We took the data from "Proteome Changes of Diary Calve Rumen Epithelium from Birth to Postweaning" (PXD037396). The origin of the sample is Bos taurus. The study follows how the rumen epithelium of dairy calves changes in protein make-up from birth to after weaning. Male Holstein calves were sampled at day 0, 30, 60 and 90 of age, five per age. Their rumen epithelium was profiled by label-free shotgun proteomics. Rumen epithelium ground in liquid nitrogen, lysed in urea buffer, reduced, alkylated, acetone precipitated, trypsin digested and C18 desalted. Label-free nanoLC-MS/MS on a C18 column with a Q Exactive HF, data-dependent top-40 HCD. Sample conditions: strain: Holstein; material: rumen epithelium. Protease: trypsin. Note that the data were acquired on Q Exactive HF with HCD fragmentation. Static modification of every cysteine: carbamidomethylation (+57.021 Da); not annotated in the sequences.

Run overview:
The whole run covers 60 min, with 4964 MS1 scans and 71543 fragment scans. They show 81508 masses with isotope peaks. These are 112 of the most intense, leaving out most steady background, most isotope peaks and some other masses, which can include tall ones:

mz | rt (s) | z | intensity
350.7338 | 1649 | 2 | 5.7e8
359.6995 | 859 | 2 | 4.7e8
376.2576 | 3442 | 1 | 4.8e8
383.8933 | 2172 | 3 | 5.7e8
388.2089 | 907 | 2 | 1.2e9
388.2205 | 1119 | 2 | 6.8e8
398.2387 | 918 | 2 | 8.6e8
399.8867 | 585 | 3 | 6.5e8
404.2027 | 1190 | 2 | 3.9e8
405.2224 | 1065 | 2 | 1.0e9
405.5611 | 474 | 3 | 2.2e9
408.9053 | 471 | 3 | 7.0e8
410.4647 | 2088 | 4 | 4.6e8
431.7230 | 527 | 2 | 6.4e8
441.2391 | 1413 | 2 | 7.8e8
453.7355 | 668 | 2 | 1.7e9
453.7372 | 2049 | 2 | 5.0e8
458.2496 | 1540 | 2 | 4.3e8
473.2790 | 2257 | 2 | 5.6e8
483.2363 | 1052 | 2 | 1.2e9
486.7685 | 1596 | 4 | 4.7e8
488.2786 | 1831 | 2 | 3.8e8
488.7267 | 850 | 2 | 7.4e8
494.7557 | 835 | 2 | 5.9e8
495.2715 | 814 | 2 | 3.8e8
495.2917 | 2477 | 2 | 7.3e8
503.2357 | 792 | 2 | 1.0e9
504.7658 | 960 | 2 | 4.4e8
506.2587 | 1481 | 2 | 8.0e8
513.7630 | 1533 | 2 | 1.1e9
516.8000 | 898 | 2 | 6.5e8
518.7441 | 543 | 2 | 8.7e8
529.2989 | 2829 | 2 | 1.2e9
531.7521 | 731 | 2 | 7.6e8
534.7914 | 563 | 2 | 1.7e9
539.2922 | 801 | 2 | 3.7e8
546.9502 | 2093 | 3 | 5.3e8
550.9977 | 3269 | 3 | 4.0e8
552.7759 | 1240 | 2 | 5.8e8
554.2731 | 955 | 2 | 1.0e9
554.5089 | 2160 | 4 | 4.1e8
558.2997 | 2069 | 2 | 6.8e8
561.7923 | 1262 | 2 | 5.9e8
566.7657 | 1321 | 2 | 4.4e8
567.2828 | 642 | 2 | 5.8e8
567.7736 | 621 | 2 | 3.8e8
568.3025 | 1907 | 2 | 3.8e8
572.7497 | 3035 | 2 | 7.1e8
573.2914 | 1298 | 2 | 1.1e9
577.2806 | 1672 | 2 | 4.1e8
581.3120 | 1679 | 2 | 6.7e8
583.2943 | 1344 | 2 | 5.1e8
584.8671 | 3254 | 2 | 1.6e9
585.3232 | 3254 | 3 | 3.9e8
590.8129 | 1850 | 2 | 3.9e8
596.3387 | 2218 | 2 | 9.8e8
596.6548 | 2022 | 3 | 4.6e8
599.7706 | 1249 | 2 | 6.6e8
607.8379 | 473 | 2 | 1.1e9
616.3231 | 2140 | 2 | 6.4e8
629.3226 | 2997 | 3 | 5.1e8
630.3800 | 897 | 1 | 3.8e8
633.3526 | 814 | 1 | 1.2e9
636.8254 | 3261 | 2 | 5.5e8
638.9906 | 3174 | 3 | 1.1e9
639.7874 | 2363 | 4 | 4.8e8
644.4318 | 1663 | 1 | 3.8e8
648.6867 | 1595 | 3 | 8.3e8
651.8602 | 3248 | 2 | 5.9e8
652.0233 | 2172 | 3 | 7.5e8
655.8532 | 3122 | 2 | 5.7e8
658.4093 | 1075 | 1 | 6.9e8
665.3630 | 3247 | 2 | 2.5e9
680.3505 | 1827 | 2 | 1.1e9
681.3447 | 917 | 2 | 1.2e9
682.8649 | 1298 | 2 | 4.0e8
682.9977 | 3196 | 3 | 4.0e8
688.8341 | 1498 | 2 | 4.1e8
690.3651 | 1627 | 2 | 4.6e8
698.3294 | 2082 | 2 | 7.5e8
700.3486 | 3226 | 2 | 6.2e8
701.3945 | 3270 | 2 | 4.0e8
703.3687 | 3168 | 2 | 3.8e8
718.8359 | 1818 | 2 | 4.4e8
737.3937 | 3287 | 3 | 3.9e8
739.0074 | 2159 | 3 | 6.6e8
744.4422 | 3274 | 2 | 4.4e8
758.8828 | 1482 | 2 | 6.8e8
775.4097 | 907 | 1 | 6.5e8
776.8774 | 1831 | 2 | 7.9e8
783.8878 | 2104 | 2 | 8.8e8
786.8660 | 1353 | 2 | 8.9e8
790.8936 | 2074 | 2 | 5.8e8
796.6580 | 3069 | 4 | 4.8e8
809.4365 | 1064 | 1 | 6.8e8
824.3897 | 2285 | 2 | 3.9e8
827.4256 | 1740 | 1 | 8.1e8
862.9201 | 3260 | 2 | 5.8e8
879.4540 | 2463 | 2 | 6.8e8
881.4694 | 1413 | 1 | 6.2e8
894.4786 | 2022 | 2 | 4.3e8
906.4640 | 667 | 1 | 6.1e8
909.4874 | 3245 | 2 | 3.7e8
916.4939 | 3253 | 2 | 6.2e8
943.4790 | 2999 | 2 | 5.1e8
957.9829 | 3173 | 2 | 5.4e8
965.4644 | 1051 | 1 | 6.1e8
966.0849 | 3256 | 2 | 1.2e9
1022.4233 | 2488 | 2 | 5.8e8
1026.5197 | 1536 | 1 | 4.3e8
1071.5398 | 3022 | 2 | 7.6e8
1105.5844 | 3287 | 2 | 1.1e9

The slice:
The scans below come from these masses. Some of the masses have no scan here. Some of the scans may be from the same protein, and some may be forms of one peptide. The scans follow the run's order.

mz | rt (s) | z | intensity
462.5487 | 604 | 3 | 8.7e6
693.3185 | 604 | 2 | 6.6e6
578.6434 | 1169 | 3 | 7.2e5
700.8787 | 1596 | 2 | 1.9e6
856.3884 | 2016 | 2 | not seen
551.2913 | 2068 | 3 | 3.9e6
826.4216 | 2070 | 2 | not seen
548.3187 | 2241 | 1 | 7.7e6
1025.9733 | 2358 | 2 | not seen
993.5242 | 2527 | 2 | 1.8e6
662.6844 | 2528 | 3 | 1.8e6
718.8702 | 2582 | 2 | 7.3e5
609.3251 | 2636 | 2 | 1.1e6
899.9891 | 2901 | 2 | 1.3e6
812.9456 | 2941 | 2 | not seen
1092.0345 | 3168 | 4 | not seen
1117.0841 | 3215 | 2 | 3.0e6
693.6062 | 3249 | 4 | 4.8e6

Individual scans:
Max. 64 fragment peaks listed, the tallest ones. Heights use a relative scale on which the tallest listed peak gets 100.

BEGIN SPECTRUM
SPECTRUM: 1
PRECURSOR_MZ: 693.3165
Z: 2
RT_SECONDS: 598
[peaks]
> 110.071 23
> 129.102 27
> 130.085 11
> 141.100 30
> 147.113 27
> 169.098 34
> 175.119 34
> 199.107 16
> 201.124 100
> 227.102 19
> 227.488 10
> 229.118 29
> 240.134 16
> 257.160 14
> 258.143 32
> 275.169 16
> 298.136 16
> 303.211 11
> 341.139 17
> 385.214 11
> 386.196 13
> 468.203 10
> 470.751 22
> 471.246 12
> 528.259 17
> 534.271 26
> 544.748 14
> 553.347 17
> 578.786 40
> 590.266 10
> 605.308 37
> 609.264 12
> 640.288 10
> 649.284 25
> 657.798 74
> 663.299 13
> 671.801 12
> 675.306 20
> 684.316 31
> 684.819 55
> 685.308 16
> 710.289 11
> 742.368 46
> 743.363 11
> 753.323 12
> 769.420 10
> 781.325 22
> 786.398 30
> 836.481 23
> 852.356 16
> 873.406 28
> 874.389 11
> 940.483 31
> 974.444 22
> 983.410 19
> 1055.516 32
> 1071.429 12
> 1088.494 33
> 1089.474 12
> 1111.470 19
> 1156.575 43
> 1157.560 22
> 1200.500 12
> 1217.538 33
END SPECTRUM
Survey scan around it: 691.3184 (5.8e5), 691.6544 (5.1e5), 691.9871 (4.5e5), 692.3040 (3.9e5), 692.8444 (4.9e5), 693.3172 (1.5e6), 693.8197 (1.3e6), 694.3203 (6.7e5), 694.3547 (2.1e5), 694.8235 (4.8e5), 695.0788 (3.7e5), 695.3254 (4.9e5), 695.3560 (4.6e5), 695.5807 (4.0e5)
Fragment matches: 110.071 is imm(H), 129.102 is y1-H2O, 130.085 is y1-NH3, 141.100 is a2, 147.113 is y1, 169.098 is b2, 199.107 is internal-PE-CO, 227.102 is internal-PE, 257.160 is y2-H2O, 258.143 is y2-NH3, 275.169 is y2, 298.136 is b3, 386.196 is y3-NH3, 468.203 is internal-HAMQ, 534.271 is y4, 544.748 is y9^2, 605.308 is y5, 609.264 is y10^2, 649.284 is y11-NH3^2, 657.798 is y11^2, 684.316 is parent-H2O^2, 710.289 is internal-PENTMH, 742.368 is y6, 781.325 is b7, 852.356 is b8, 873.406 is y7, 974.444 is y8, 983.410 is b9, 1088.494 is y9, 1111.470 is b10, 1200.500 is y10-NH3, 1217.538 is y10
Hits:
1. APENTMHAMQQK	99%
Source protein: Alpha-actinin-1 (ACTN1, Q3B7N2)

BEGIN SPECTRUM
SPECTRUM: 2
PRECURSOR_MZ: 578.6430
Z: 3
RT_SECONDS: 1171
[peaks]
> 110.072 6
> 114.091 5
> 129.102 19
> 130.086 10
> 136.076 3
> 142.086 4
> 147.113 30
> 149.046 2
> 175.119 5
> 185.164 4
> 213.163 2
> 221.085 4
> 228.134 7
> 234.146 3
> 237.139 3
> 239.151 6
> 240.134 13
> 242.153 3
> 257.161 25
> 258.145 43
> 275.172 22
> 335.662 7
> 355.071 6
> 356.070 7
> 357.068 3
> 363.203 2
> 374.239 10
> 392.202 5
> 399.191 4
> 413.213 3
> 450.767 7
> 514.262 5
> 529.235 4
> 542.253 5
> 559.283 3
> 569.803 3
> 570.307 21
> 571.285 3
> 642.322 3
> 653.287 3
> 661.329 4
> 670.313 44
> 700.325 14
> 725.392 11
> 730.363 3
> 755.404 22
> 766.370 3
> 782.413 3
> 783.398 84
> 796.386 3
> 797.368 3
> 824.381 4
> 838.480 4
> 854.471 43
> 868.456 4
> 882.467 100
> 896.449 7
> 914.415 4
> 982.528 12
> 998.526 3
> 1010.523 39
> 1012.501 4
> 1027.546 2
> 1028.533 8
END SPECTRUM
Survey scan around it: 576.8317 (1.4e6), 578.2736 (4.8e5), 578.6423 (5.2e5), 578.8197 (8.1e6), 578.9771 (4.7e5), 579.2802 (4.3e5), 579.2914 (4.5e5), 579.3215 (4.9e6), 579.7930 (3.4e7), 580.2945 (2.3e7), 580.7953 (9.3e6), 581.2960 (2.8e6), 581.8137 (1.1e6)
Fragment matches: 110.072 is imm(H), 129.102 is y1-H2O, 130.086 is y1-NH3, 147.113 is y1, 234.146 is y2, 363.203 is y7^2, 399.191 is b7^2, 571.285 is b5, 700.325 is b6, 725.392 is y7, 797.368 is b7, 838.480 is y8, 868.456 is a8, 896.449 is b8
Hits:
1. LRDDAEPVLPAHVSSK	90%
Source protein: Mitochondrial coenzyme A transporter SLC25A42 (SLC25A42, E1B8B9)

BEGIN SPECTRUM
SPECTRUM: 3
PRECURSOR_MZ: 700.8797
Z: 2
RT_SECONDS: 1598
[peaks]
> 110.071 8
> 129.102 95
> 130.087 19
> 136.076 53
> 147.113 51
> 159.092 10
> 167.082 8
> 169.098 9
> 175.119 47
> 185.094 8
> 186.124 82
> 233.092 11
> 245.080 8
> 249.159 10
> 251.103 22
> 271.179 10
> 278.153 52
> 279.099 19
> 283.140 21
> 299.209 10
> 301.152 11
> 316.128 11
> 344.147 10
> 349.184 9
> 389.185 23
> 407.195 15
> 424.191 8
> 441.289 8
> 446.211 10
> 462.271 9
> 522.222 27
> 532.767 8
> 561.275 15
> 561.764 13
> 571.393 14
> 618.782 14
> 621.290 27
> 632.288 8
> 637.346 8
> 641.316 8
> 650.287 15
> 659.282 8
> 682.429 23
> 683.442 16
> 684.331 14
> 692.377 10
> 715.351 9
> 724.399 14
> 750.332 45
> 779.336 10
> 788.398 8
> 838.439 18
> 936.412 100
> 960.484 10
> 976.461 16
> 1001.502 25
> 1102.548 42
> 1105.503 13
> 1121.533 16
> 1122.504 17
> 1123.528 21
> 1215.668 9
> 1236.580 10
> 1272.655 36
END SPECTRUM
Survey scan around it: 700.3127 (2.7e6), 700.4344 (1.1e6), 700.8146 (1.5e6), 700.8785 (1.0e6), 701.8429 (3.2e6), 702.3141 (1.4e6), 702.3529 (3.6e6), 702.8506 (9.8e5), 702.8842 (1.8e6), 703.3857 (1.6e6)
Fragment matches: 136.076 is imm(Y), 169.098 is b2-NH3, 175.119 is y1, 186.124 is b2, 299.209 is b3, 349.184 is y3, 462.271 is y4, 724.399 is y6, 838.439 is y7, 1001.502 is y8, 1102.548 is y9, 1272.655 is y11
Hits:
1. KGITYNYVISSR	99%
Source protein: Deoxyribonuclease (DNASE1L3, F1MGQ1)

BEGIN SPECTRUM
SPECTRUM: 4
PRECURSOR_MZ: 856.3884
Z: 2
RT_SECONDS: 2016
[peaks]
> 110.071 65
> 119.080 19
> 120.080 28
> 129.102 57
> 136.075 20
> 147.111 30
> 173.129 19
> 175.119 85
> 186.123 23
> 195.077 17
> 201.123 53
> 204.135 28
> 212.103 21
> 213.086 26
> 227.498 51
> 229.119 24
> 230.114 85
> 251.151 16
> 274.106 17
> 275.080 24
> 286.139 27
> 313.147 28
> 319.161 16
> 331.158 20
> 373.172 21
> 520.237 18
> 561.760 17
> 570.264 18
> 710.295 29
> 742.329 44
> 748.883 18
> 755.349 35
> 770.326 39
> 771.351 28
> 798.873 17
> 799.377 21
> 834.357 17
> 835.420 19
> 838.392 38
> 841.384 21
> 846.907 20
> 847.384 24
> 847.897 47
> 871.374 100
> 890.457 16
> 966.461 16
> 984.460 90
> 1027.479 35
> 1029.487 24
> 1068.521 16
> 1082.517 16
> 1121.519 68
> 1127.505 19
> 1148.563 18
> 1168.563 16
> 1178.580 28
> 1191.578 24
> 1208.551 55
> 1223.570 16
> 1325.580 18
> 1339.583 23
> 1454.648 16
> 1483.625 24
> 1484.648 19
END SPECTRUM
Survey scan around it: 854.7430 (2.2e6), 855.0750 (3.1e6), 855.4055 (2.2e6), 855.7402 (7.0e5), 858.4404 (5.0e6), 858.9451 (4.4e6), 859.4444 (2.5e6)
Fragment matches: 110.071 is imm(H), 136.075 is imm(Y), 175.119 is y1, 201.123 is a2, 229.119 is b2, 251.151 is internal-HL, 286.139 is b3, 373.172 is b4, 520.237 is y4, 710.295 is b7-H2O, 742.329 is y13^2, 770.326 is y6, 798.873 is y14^2, 799.377 is y14^2 isotope, 841.384 is b8, 847.384 is parent-H2O^2, 871.374 is y7, 966.461 is y8-H2O, 984.460 is y8, 1121.519 is y9, 1208.551 is y10, 1339.583 is y11, 1483.625 is y13
Hits:
1. DLGSMSHLTSYETDR	99%
Source protein: Ubiquinone biosynthesis monooxygenase COQ6, mitochondrial (COQ6, Q2KIL4)

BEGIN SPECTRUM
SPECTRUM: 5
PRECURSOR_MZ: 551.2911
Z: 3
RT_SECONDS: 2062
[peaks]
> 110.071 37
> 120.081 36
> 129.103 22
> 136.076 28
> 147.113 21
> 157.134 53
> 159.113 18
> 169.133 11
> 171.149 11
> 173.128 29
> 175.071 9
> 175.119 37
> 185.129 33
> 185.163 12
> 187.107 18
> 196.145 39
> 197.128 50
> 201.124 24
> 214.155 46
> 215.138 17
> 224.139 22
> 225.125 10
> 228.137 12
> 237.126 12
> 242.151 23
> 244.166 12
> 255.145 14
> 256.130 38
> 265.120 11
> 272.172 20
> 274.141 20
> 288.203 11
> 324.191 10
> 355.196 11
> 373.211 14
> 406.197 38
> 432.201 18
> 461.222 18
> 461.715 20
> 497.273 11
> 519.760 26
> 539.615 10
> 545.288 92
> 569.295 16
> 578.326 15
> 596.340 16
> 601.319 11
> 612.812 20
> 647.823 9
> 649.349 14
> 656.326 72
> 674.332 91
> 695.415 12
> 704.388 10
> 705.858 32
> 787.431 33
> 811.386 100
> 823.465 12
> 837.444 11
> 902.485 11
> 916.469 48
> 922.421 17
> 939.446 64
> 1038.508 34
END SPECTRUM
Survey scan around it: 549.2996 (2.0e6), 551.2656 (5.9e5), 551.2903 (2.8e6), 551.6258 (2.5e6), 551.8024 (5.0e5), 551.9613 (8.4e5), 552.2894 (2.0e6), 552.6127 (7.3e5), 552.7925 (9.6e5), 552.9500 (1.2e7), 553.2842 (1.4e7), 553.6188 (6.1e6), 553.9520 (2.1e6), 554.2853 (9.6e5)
Fragment matches: 110.071 is imm(H), 159.113 is internal-VS-CO, 175.071 is internal-SS, 175.119 is y1, 187.107 is internal-VS, 214.155 is a2, 224.139 is b2-H2O, 225.125 is b2-NH3, 242.151 is b2, 255.145 is y2-NH3, 256.130 is internal-VSS-H2O, 272.172 is y2, 274.141 is internal-VSS, 324.191 is b3-NH3, 373.211 is internal-VSSV, 406.197 is y6^2, 432.201 is y3, 461.222 is y7-H2O^2, 461.715 is y7-NH3^2, 497.273 is b5-H2O, 519.760 is y8^2, 545.288 is y4, 569.295 is y9^2, 596.340 is b6-H2O, 612.812 is y10^2, 656.326 is y11^2, 674.332 is y5, 695.415 is b7-H2O, 705.858 is y12^2, 811.386 is y6, 823.465 is b8-H2O, 922.421 is y7-NH3, 939.446 is y7, 1038.508 is y8
Hits:
1. QLVSSVVQHELCPR	99%
Source protein: Short palate, lung and nasal epithelium carcinoma-associated protein 2A (SPLUNC2A, P79124)

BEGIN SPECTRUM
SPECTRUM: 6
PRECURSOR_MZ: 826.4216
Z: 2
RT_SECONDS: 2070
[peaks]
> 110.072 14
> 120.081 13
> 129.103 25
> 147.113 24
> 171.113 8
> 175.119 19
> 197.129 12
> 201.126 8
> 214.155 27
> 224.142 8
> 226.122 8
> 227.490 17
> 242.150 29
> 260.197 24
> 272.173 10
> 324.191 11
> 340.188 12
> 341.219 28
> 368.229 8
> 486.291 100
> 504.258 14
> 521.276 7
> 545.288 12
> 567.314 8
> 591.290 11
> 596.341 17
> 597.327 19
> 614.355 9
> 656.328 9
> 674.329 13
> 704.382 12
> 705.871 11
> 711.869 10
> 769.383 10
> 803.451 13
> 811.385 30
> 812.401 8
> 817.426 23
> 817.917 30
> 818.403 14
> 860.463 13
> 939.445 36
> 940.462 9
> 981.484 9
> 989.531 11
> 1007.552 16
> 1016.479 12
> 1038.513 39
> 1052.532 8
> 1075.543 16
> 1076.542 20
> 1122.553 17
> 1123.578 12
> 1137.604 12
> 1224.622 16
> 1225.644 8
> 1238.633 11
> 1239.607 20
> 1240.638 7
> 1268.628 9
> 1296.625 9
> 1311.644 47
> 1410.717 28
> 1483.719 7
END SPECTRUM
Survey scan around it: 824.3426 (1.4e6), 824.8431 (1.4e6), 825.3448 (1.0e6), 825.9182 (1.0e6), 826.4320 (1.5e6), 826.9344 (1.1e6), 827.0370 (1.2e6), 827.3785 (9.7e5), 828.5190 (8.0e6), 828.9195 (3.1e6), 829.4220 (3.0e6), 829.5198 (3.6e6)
Same neutral mass as scan 5, at another charge and at about the same time. The peaks in common include that scan's y2, y4, y5, y6, y7, y8, y11^2 and y12^2.
Fragment matches: 110.072 is imm(H), 175.119 is y1, 214.155 is a2, 224.142 is b2-H2O, 242.150 is b2, 272.173 is y2, 324.191 is b3-NH3, 341.219 is b3, 545.288 is y4, 596.341 is b6-H2O, 597.327 is b6-NH3, 614.355 is b6, 656.328 is y11^2, 674.329 is y5, 705.871 is y12^2, 811.385 is y6, 817.426 is parent-H2O^2, 817.917 is parent-NH3^2, 939.445 is y7, 1038.513 is y8, 1137.604 is y9, 1224.622 is y10, 1311.644 is y11, 1410.717 is y12
Hits:
1. QLVSSVVQHELCPR	90%
Source protein: Short palate, lung and nasal epithelium carcinoma-associated protein 2A (SPLUNC2A, P79124)

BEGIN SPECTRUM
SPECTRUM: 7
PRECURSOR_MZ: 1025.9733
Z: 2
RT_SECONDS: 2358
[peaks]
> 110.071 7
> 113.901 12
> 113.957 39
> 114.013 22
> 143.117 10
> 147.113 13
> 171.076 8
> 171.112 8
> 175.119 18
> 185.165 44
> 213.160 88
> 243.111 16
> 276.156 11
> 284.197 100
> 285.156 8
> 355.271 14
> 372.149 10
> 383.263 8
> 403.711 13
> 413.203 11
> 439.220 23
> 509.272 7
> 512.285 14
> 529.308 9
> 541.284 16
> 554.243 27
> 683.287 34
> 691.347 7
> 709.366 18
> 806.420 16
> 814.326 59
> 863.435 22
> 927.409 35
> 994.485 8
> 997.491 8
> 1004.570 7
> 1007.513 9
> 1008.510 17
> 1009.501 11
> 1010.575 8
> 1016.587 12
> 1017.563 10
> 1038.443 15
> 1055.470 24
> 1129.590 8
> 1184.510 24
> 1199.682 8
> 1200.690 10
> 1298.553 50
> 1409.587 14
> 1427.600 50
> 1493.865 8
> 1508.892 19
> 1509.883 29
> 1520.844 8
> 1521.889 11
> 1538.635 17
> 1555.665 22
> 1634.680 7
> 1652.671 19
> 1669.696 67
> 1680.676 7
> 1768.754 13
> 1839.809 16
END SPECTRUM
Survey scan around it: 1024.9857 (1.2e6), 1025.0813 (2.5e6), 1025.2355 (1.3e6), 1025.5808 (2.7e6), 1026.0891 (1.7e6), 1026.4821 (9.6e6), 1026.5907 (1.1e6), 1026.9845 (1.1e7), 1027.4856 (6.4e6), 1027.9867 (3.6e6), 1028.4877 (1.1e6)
Fragment matches: 147.113 is y1, 185.165 is a2, 213.160 is b2, 276.156 is y2, 284.197 is b3, 285.156 is internal-AVN, 355.271 is a4, 372.149 is internal-NQE, 383.263 is b4, 439.220 is y3, 554.243 is y4, 683.287 is y5, 997.491 is b9
Hits:
1. VLAVNQENEQ[Ammonia-loss]LM[Oxidation]EDYEK	50%
2. VLAVNQEN[Ammonia-loss]EQLM[Oxidation]EDYEK	10%
3. VLAVN[Ammonia-loss]QENEQLM[Oxidation]EDYEK	5%
4. VLAVNQ[Ammonia-loss]ENEQLM[Oxidation]EDYEK	5%
The fragments leave the site open.
Source protein: Alpha-actinin-1 (ACTN1, Q3B7N2), if the peptide is right

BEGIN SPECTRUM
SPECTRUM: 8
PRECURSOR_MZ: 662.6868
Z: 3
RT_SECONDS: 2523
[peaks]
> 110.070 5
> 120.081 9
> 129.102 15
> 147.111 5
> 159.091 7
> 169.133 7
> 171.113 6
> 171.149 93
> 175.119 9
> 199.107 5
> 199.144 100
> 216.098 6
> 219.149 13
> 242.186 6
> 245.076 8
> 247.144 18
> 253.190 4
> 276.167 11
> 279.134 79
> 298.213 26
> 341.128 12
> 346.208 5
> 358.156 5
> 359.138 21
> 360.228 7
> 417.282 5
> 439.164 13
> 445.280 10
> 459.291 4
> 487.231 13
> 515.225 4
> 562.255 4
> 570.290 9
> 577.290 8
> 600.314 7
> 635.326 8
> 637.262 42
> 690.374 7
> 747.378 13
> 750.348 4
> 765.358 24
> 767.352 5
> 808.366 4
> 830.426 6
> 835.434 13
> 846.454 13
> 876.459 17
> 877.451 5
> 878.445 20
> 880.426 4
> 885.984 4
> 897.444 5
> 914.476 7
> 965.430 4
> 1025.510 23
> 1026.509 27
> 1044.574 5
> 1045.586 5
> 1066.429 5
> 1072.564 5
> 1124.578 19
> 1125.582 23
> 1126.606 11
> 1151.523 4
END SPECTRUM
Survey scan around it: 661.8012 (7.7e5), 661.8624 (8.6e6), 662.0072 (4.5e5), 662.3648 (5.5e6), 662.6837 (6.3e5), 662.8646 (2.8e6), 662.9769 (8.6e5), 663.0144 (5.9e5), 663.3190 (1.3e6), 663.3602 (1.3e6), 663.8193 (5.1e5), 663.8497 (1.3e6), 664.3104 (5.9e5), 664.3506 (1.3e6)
Fragment matches: 159.091 is imm(W), 175.119 is y1, 242.186 is b2, 276.167 is y2, 577.290 is y5, 690.374 is y6, 876.459 is y7, 897.444 is b8-NH3, 914.476 is b8, 1072.564 is y9
Hits:
1. KIVEGVCQPVWLVSDTR	90%
Source protein: Phosphomevalonate kinase (PMVK, Q2KIU2)

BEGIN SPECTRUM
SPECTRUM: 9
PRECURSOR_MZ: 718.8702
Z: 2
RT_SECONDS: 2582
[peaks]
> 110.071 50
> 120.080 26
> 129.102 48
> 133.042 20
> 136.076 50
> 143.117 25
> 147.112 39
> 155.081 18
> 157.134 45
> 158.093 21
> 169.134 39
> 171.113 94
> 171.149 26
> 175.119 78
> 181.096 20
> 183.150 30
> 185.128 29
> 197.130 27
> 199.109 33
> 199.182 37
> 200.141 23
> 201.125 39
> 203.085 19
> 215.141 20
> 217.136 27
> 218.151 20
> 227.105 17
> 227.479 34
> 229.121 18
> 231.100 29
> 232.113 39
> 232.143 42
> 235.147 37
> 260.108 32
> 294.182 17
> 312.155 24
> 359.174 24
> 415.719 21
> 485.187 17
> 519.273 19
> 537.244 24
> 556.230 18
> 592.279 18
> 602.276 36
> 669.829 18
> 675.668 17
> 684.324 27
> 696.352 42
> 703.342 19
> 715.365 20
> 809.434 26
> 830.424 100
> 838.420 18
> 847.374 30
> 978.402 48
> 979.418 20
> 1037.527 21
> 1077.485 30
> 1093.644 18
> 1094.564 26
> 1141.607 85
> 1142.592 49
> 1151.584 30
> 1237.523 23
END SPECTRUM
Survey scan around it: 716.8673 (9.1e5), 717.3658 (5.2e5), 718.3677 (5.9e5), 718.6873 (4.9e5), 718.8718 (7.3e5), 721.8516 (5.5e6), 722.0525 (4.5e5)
Fragment matches: 129.102 is y1-H2O, 136.076 is imm(Y), 147.112 is y1, 157.134 is a2, 185.128 is b2, 200.141 is y2-H2O, 201.125 is y2-NH3, 218.151 is y2, 519.273 is y9^2, 696.352 is y6, 809.434 is y7, 1037.527 is y9, 1094.564 is y10, 1151.584 is y11
Hits:
1. ALTGGPMISIYDAK	90%
Source protein: N-terminal asparagine amidase (NTAN1, A0A3Q1MLS7)

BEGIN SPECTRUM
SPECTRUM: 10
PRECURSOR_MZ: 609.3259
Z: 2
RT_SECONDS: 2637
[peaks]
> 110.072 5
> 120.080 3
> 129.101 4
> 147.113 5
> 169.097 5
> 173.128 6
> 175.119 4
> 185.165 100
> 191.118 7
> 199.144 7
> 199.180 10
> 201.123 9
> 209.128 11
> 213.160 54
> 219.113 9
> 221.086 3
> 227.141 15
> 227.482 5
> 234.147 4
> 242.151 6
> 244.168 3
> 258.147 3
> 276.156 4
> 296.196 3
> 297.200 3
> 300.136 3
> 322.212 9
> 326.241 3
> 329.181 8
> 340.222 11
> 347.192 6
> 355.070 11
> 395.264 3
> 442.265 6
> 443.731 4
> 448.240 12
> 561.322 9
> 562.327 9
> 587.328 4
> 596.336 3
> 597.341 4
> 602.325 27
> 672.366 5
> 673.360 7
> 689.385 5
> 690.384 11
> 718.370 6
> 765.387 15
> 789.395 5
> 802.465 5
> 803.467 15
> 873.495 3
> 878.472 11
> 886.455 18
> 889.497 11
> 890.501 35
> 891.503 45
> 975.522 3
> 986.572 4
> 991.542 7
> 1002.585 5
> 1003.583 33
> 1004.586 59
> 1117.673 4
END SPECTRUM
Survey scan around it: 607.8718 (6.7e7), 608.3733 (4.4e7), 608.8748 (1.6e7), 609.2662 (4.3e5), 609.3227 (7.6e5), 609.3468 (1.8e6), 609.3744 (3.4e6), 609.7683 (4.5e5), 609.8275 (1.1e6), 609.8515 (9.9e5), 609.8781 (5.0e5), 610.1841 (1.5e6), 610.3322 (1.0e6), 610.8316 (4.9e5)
Fragment matches: 120.080 is imm(F), 175.119 is y1, 191.118 is a2, 219.113 is b2, 443.731 is y8^2, 587.328 is y5, 718.370 is y6, 789.395 is y7, 886.455 is y8
Hits:
1. AFLPAMIANNR	90%
Source protein: Short chain dehydrogenase/reductase family 16C member 5 (SDR16C5, A0A3Q1MMM9)
Likely interfering peptide: VIISLQLTAEK/2 at m/z 607.87, with 147.113 is y1, 213.160 is b2, 276.156 is y2, 326.241 is b3, 347.192 is y3, 448.240 is y4, 561.322 is y5, 689.385 is y6, 802.465 is y7, 889.497 is y8, 1002.585 is y9

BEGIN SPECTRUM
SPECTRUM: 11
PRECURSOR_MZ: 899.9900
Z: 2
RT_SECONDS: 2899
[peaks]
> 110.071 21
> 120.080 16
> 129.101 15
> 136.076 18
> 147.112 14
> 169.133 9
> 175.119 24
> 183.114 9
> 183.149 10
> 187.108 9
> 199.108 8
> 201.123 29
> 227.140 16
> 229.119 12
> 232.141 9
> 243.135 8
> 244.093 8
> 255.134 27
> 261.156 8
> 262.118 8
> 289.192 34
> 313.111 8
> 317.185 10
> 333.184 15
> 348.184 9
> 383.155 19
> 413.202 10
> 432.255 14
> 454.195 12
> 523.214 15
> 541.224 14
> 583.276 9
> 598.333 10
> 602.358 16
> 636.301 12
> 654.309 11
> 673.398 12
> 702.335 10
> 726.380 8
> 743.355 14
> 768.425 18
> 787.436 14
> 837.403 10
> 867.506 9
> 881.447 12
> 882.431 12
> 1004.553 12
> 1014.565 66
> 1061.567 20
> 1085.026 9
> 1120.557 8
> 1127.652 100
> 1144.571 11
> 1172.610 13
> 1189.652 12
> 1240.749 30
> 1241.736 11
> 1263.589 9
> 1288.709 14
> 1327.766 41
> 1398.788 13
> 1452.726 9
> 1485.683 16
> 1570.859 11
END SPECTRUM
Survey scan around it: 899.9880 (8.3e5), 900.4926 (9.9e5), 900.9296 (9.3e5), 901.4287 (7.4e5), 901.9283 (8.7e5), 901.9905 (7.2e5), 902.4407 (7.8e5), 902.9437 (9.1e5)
Fragment matches: 175.119 is y1, 201.123 is a2, 229.119 is b2, 232.141 is y2, 244.093 is internal-GDA, 333.184 is y3, 383.155 is b4-H2O, 432.255 is y4, 454.195 is b5-H2O, 541.224 is b6-H2O, 602.358 is y6, 654.309 is b7-H2O, 673.398 is y7, 787.436 is y8, 1014.565 is y10, 1127.652 is y11, 1240.749 is y12, 1327.766 is y13, 1398.788 is y14, 1570.859 is y16
Hits:
1. EVGDASILINNAGIVTGR	99%
Source protein: Short chain dehydrogenase/reductase family 16C member 5 (SDR16C5, A0A3Q1MMM9)

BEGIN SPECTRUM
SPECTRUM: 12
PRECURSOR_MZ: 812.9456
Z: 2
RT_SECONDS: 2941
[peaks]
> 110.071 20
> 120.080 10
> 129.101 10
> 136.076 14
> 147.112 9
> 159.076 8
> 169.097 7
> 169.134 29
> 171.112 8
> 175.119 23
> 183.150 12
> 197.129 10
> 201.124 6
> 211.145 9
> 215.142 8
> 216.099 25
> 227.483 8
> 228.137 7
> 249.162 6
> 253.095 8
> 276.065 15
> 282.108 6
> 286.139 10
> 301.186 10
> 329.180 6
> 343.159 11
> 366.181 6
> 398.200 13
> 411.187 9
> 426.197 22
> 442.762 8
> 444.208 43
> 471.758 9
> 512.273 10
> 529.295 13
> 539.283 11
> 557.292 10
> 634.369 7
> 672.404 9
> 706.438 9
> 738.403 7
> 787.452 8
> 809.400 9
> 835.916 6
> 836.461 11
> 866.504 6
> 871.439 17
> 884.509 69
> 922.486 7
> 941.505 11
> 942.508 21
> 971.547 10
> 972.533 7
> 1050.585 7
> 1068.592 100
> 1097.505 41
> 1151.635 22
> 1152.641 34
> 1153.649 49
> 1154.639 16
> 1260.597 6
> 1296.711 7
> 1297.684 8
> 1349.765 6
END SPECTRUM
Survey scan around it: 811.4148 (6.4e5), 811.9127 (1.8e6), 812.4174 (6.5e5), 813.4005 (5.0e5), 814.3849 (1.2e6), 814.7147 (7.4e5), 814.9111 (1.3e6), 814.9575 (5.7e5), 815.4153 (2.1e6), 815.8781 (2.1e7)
Fragment matches: 129.101 is y1-H2O, 147.112 is y1, 159.076 is b2, 216.099 is b3, 286.139 is internal-GLD, 301.186 is a4, 329.180 is b4, 343.159 is internal-GGLD, 411.187 is internal-PPTD, 426.197 is b5-H2O, 442.762 is y8^2, 444.208 is b5, 529.295 is a6, 539.283 is b6-H2O, 557.292 is b6, 672.404 is y6-H2O, 787.452 is y7, 866.504 is y8-H2O, 884.509 is y8, 971.547 is y9, 1050.585 is y10-H2O, 1068.592 is y10, 1296.711 is y12
Hits:
1. TGGLDLPSPPTDTLLK	99%
Source protein: Procollagen C-endopeptidase enhancer (PCOLCE, Q2HJB6)

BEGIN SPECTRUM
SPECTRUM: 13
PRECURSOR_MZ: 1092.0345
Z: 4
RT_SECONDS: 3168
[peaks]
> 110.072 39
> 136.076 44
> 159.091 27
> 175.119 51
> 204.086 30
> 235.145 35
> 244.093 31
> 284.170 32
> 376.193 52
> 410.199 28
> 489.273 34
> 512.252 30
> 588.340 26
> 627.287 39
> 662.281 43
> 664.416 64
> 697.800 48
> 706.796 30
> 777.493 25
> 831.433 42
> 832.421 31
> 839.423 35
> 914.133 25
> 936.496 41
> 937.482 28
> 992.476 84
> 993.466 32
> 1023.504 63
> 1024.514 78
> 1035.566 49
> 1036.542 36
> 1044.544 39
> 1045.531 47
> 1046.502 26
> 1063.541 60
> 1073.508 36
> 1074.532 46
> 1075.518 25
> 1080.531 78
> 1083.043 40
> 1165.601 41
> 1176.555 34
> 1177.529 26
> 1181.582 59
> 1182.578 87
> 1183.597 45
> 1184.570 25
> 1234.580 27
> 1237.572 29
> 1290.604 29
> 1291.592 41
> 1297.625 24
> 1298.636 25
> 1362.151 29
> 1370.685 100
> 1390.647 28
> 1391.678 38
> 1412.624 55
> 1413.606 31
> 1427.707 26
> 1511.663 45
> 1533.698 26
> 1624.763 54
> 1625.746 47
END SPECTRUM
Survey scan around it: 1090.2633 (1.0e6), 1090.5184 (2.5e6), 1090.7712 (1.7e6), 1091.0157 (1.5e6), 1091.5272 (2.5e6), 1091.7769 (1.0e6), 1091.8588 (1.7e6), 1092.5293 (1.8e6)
Fragment matches: 110.072 is imm(H), 136.076 is imm(Y), 284.170 is y2, 662.281 is b11-H2O^2, 664.416 is y6, 697.800 is b12-H2O^2, 706.796 is b12^2, 777.493 is y7, 937.482 is y17-H2O^2, 1063.541 is y19^2, 1083.043 is y20-H2O^2, 1165.601 is y21^2, 1234.580 is b33^3, 1237.572 is b22^2, 1412.624 is b12, 1427.707 is y26^2, 1511.663 is b13, 1624.763 is b14
Hits:
1. AYFQQHGCTFTAVIPTNVFGPHDN[Deamidated]FSIEDGHVLPGLIHK	25%
2. AYFQQHGCTFTAVIPTNVFGPHDNFSIEDGHVLPGLIHK picked at isotope +1	15%
3. AYFQQHGCTFTAVIPTN[Deamidated]VFGPHDNFSIEDGHVLPGLIHK	10%
Source protein: GDP-L-fucose synthase (GFUS, A0A3S5ZPJ7), if the peptide is right

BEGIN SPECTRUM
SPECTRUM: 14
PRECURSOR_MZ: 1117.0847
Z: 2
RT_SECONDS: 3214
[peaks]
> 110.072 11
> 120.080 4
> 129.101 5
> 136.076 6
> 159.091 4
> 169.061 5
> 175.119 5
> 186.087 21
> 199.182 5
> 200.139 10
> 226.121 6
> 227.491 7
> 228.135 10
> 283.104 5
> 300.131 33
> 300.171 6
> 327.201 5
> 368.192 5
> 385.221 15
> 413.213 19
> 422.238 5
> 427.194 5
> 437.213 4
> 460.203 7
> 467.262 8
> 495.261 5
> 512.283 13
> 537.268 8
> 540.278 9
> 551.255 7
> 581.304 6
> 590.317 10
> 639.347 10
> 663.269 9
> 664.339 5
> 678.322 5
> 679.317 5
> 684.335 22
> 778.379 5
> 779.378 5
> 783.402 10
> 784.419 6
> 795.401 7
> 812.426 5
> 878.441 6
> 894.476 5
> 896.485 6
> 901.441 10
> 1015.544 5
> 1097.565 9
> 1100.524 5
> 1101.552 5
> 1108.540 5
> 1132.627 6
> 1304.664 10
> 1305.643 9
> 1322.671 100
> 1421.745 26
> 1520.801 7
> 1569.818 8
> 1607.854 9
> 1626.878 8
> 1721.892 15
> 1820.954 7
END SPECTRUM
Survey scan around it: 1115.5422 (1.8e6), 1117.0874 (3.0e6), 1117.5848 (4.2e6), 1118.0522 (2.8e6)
Fragment matches: 120.080 is imm(F), 129.101 is y1-H2O, 169.061 is b2-NH3, 186.087 is b2, 200.139 is internal-NI-CO, 226.121 is internal-PQ, 228.135 is internal-NI, 283.104 is b3-NH3, 300.131 is b3, 327.201 is internal-NIV, 385.221 is a4, 413.213 is b4, 422.238 is y3, 427.194 is internal-PQSN, 495.261 is b5-NH3, 512.283 is b5, 537.268 is y4, 540.278 is internal-PQSNL, 639.347 is internal-PQSNLV, 684.335 is y5, 783.402 is y6, 795.401 is b8-NH3, 812.426 is b8, 894.476 is b9-NH3, 896.485 is y7, 1015.544 is y18-H2O^2, 1097.565 is y9, 1304.664 is y11-H2O, 1305.643 is y11-NH3, 1322.671 is y11, 1421.745 is y12, 1520.801 is y13, 1607.854 is y14, 1721.892 is y15, 1820.954 is y16
Hits:
1. GQNIVNSVVPQSNLVFDFQK	99%
Source protein: Deoxyribonuclease (DNASE1L3, F1MGQ1)

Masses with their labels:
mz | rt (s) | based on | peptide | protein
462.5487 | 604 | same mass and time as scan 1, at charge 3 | APENTMHAMQQK | ACTN1
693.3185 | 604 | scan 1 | APENTMHAMQQK | ACTN1
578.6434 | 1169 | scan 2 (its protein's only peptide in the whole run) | LRDDAEPVLPAHVSSK | SLC25A42 (rests on one peptide)
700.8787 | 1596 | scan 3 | KGITYNYVISSR | DNASE1L3
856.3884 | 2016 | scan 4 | DLGSMSHLTSYETDR | COQ6
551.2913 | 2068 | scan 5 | QLVSSVVQHELCPR | SPLUNC2A
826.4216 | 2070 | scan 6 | QLVSSVVQHELCPR | SPLUNC2A
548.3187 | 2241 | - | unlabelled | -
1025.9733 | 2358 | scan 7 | VLAVNQENEQ[Ammonia-loss]LM[Oxidation]EDYEK (uncertain) | ACTN1, if the peptide is right
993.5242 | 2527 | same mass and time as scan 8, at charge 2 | KIVEGVCQPVWLVSDTR | PMVK
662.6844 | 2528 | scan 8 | KIVEGVCQPVWLVSDTR | PMVK
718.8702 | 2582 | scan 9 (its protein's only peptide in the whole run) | ALTGGPMISIYDAK | NTAN1 (rests on one peptide)
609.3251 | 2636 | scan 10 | AFLPAMIANNR | SDR16C5
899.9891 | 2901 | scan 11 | EVGDASILINNAGIVTGR | SDR16C5
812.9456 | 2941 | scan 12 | TGGLDLPSPPTDTLLK | PCOLCE
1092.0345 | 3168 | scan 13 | AYFQQHGCTFTAVIPTNVFGPHDN[Deamidated]FSIEDGHVLPGLIHK (only a guess) | GFUS, if the peptide is right
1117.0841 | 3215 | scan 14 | GQNIVNSVVPQSNLVFDFQK | DNASE1L3
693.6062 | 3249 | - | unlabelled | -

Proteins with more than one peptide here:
- Scans 3 and 14: 2 peptides of Deoxyribonuclease (DNASE1L3, F1MGQ1). These scans cover residues 81-92 and 240-259 of its 305 residues.
- Scans 10 and 11: 2 peptides of Short chain dehydrogenase/reductase family 16C member 5 (SDR16C5, A0A3Q1MMM9). These scans cover residues 127-144 and 171-181 of its 321 residues.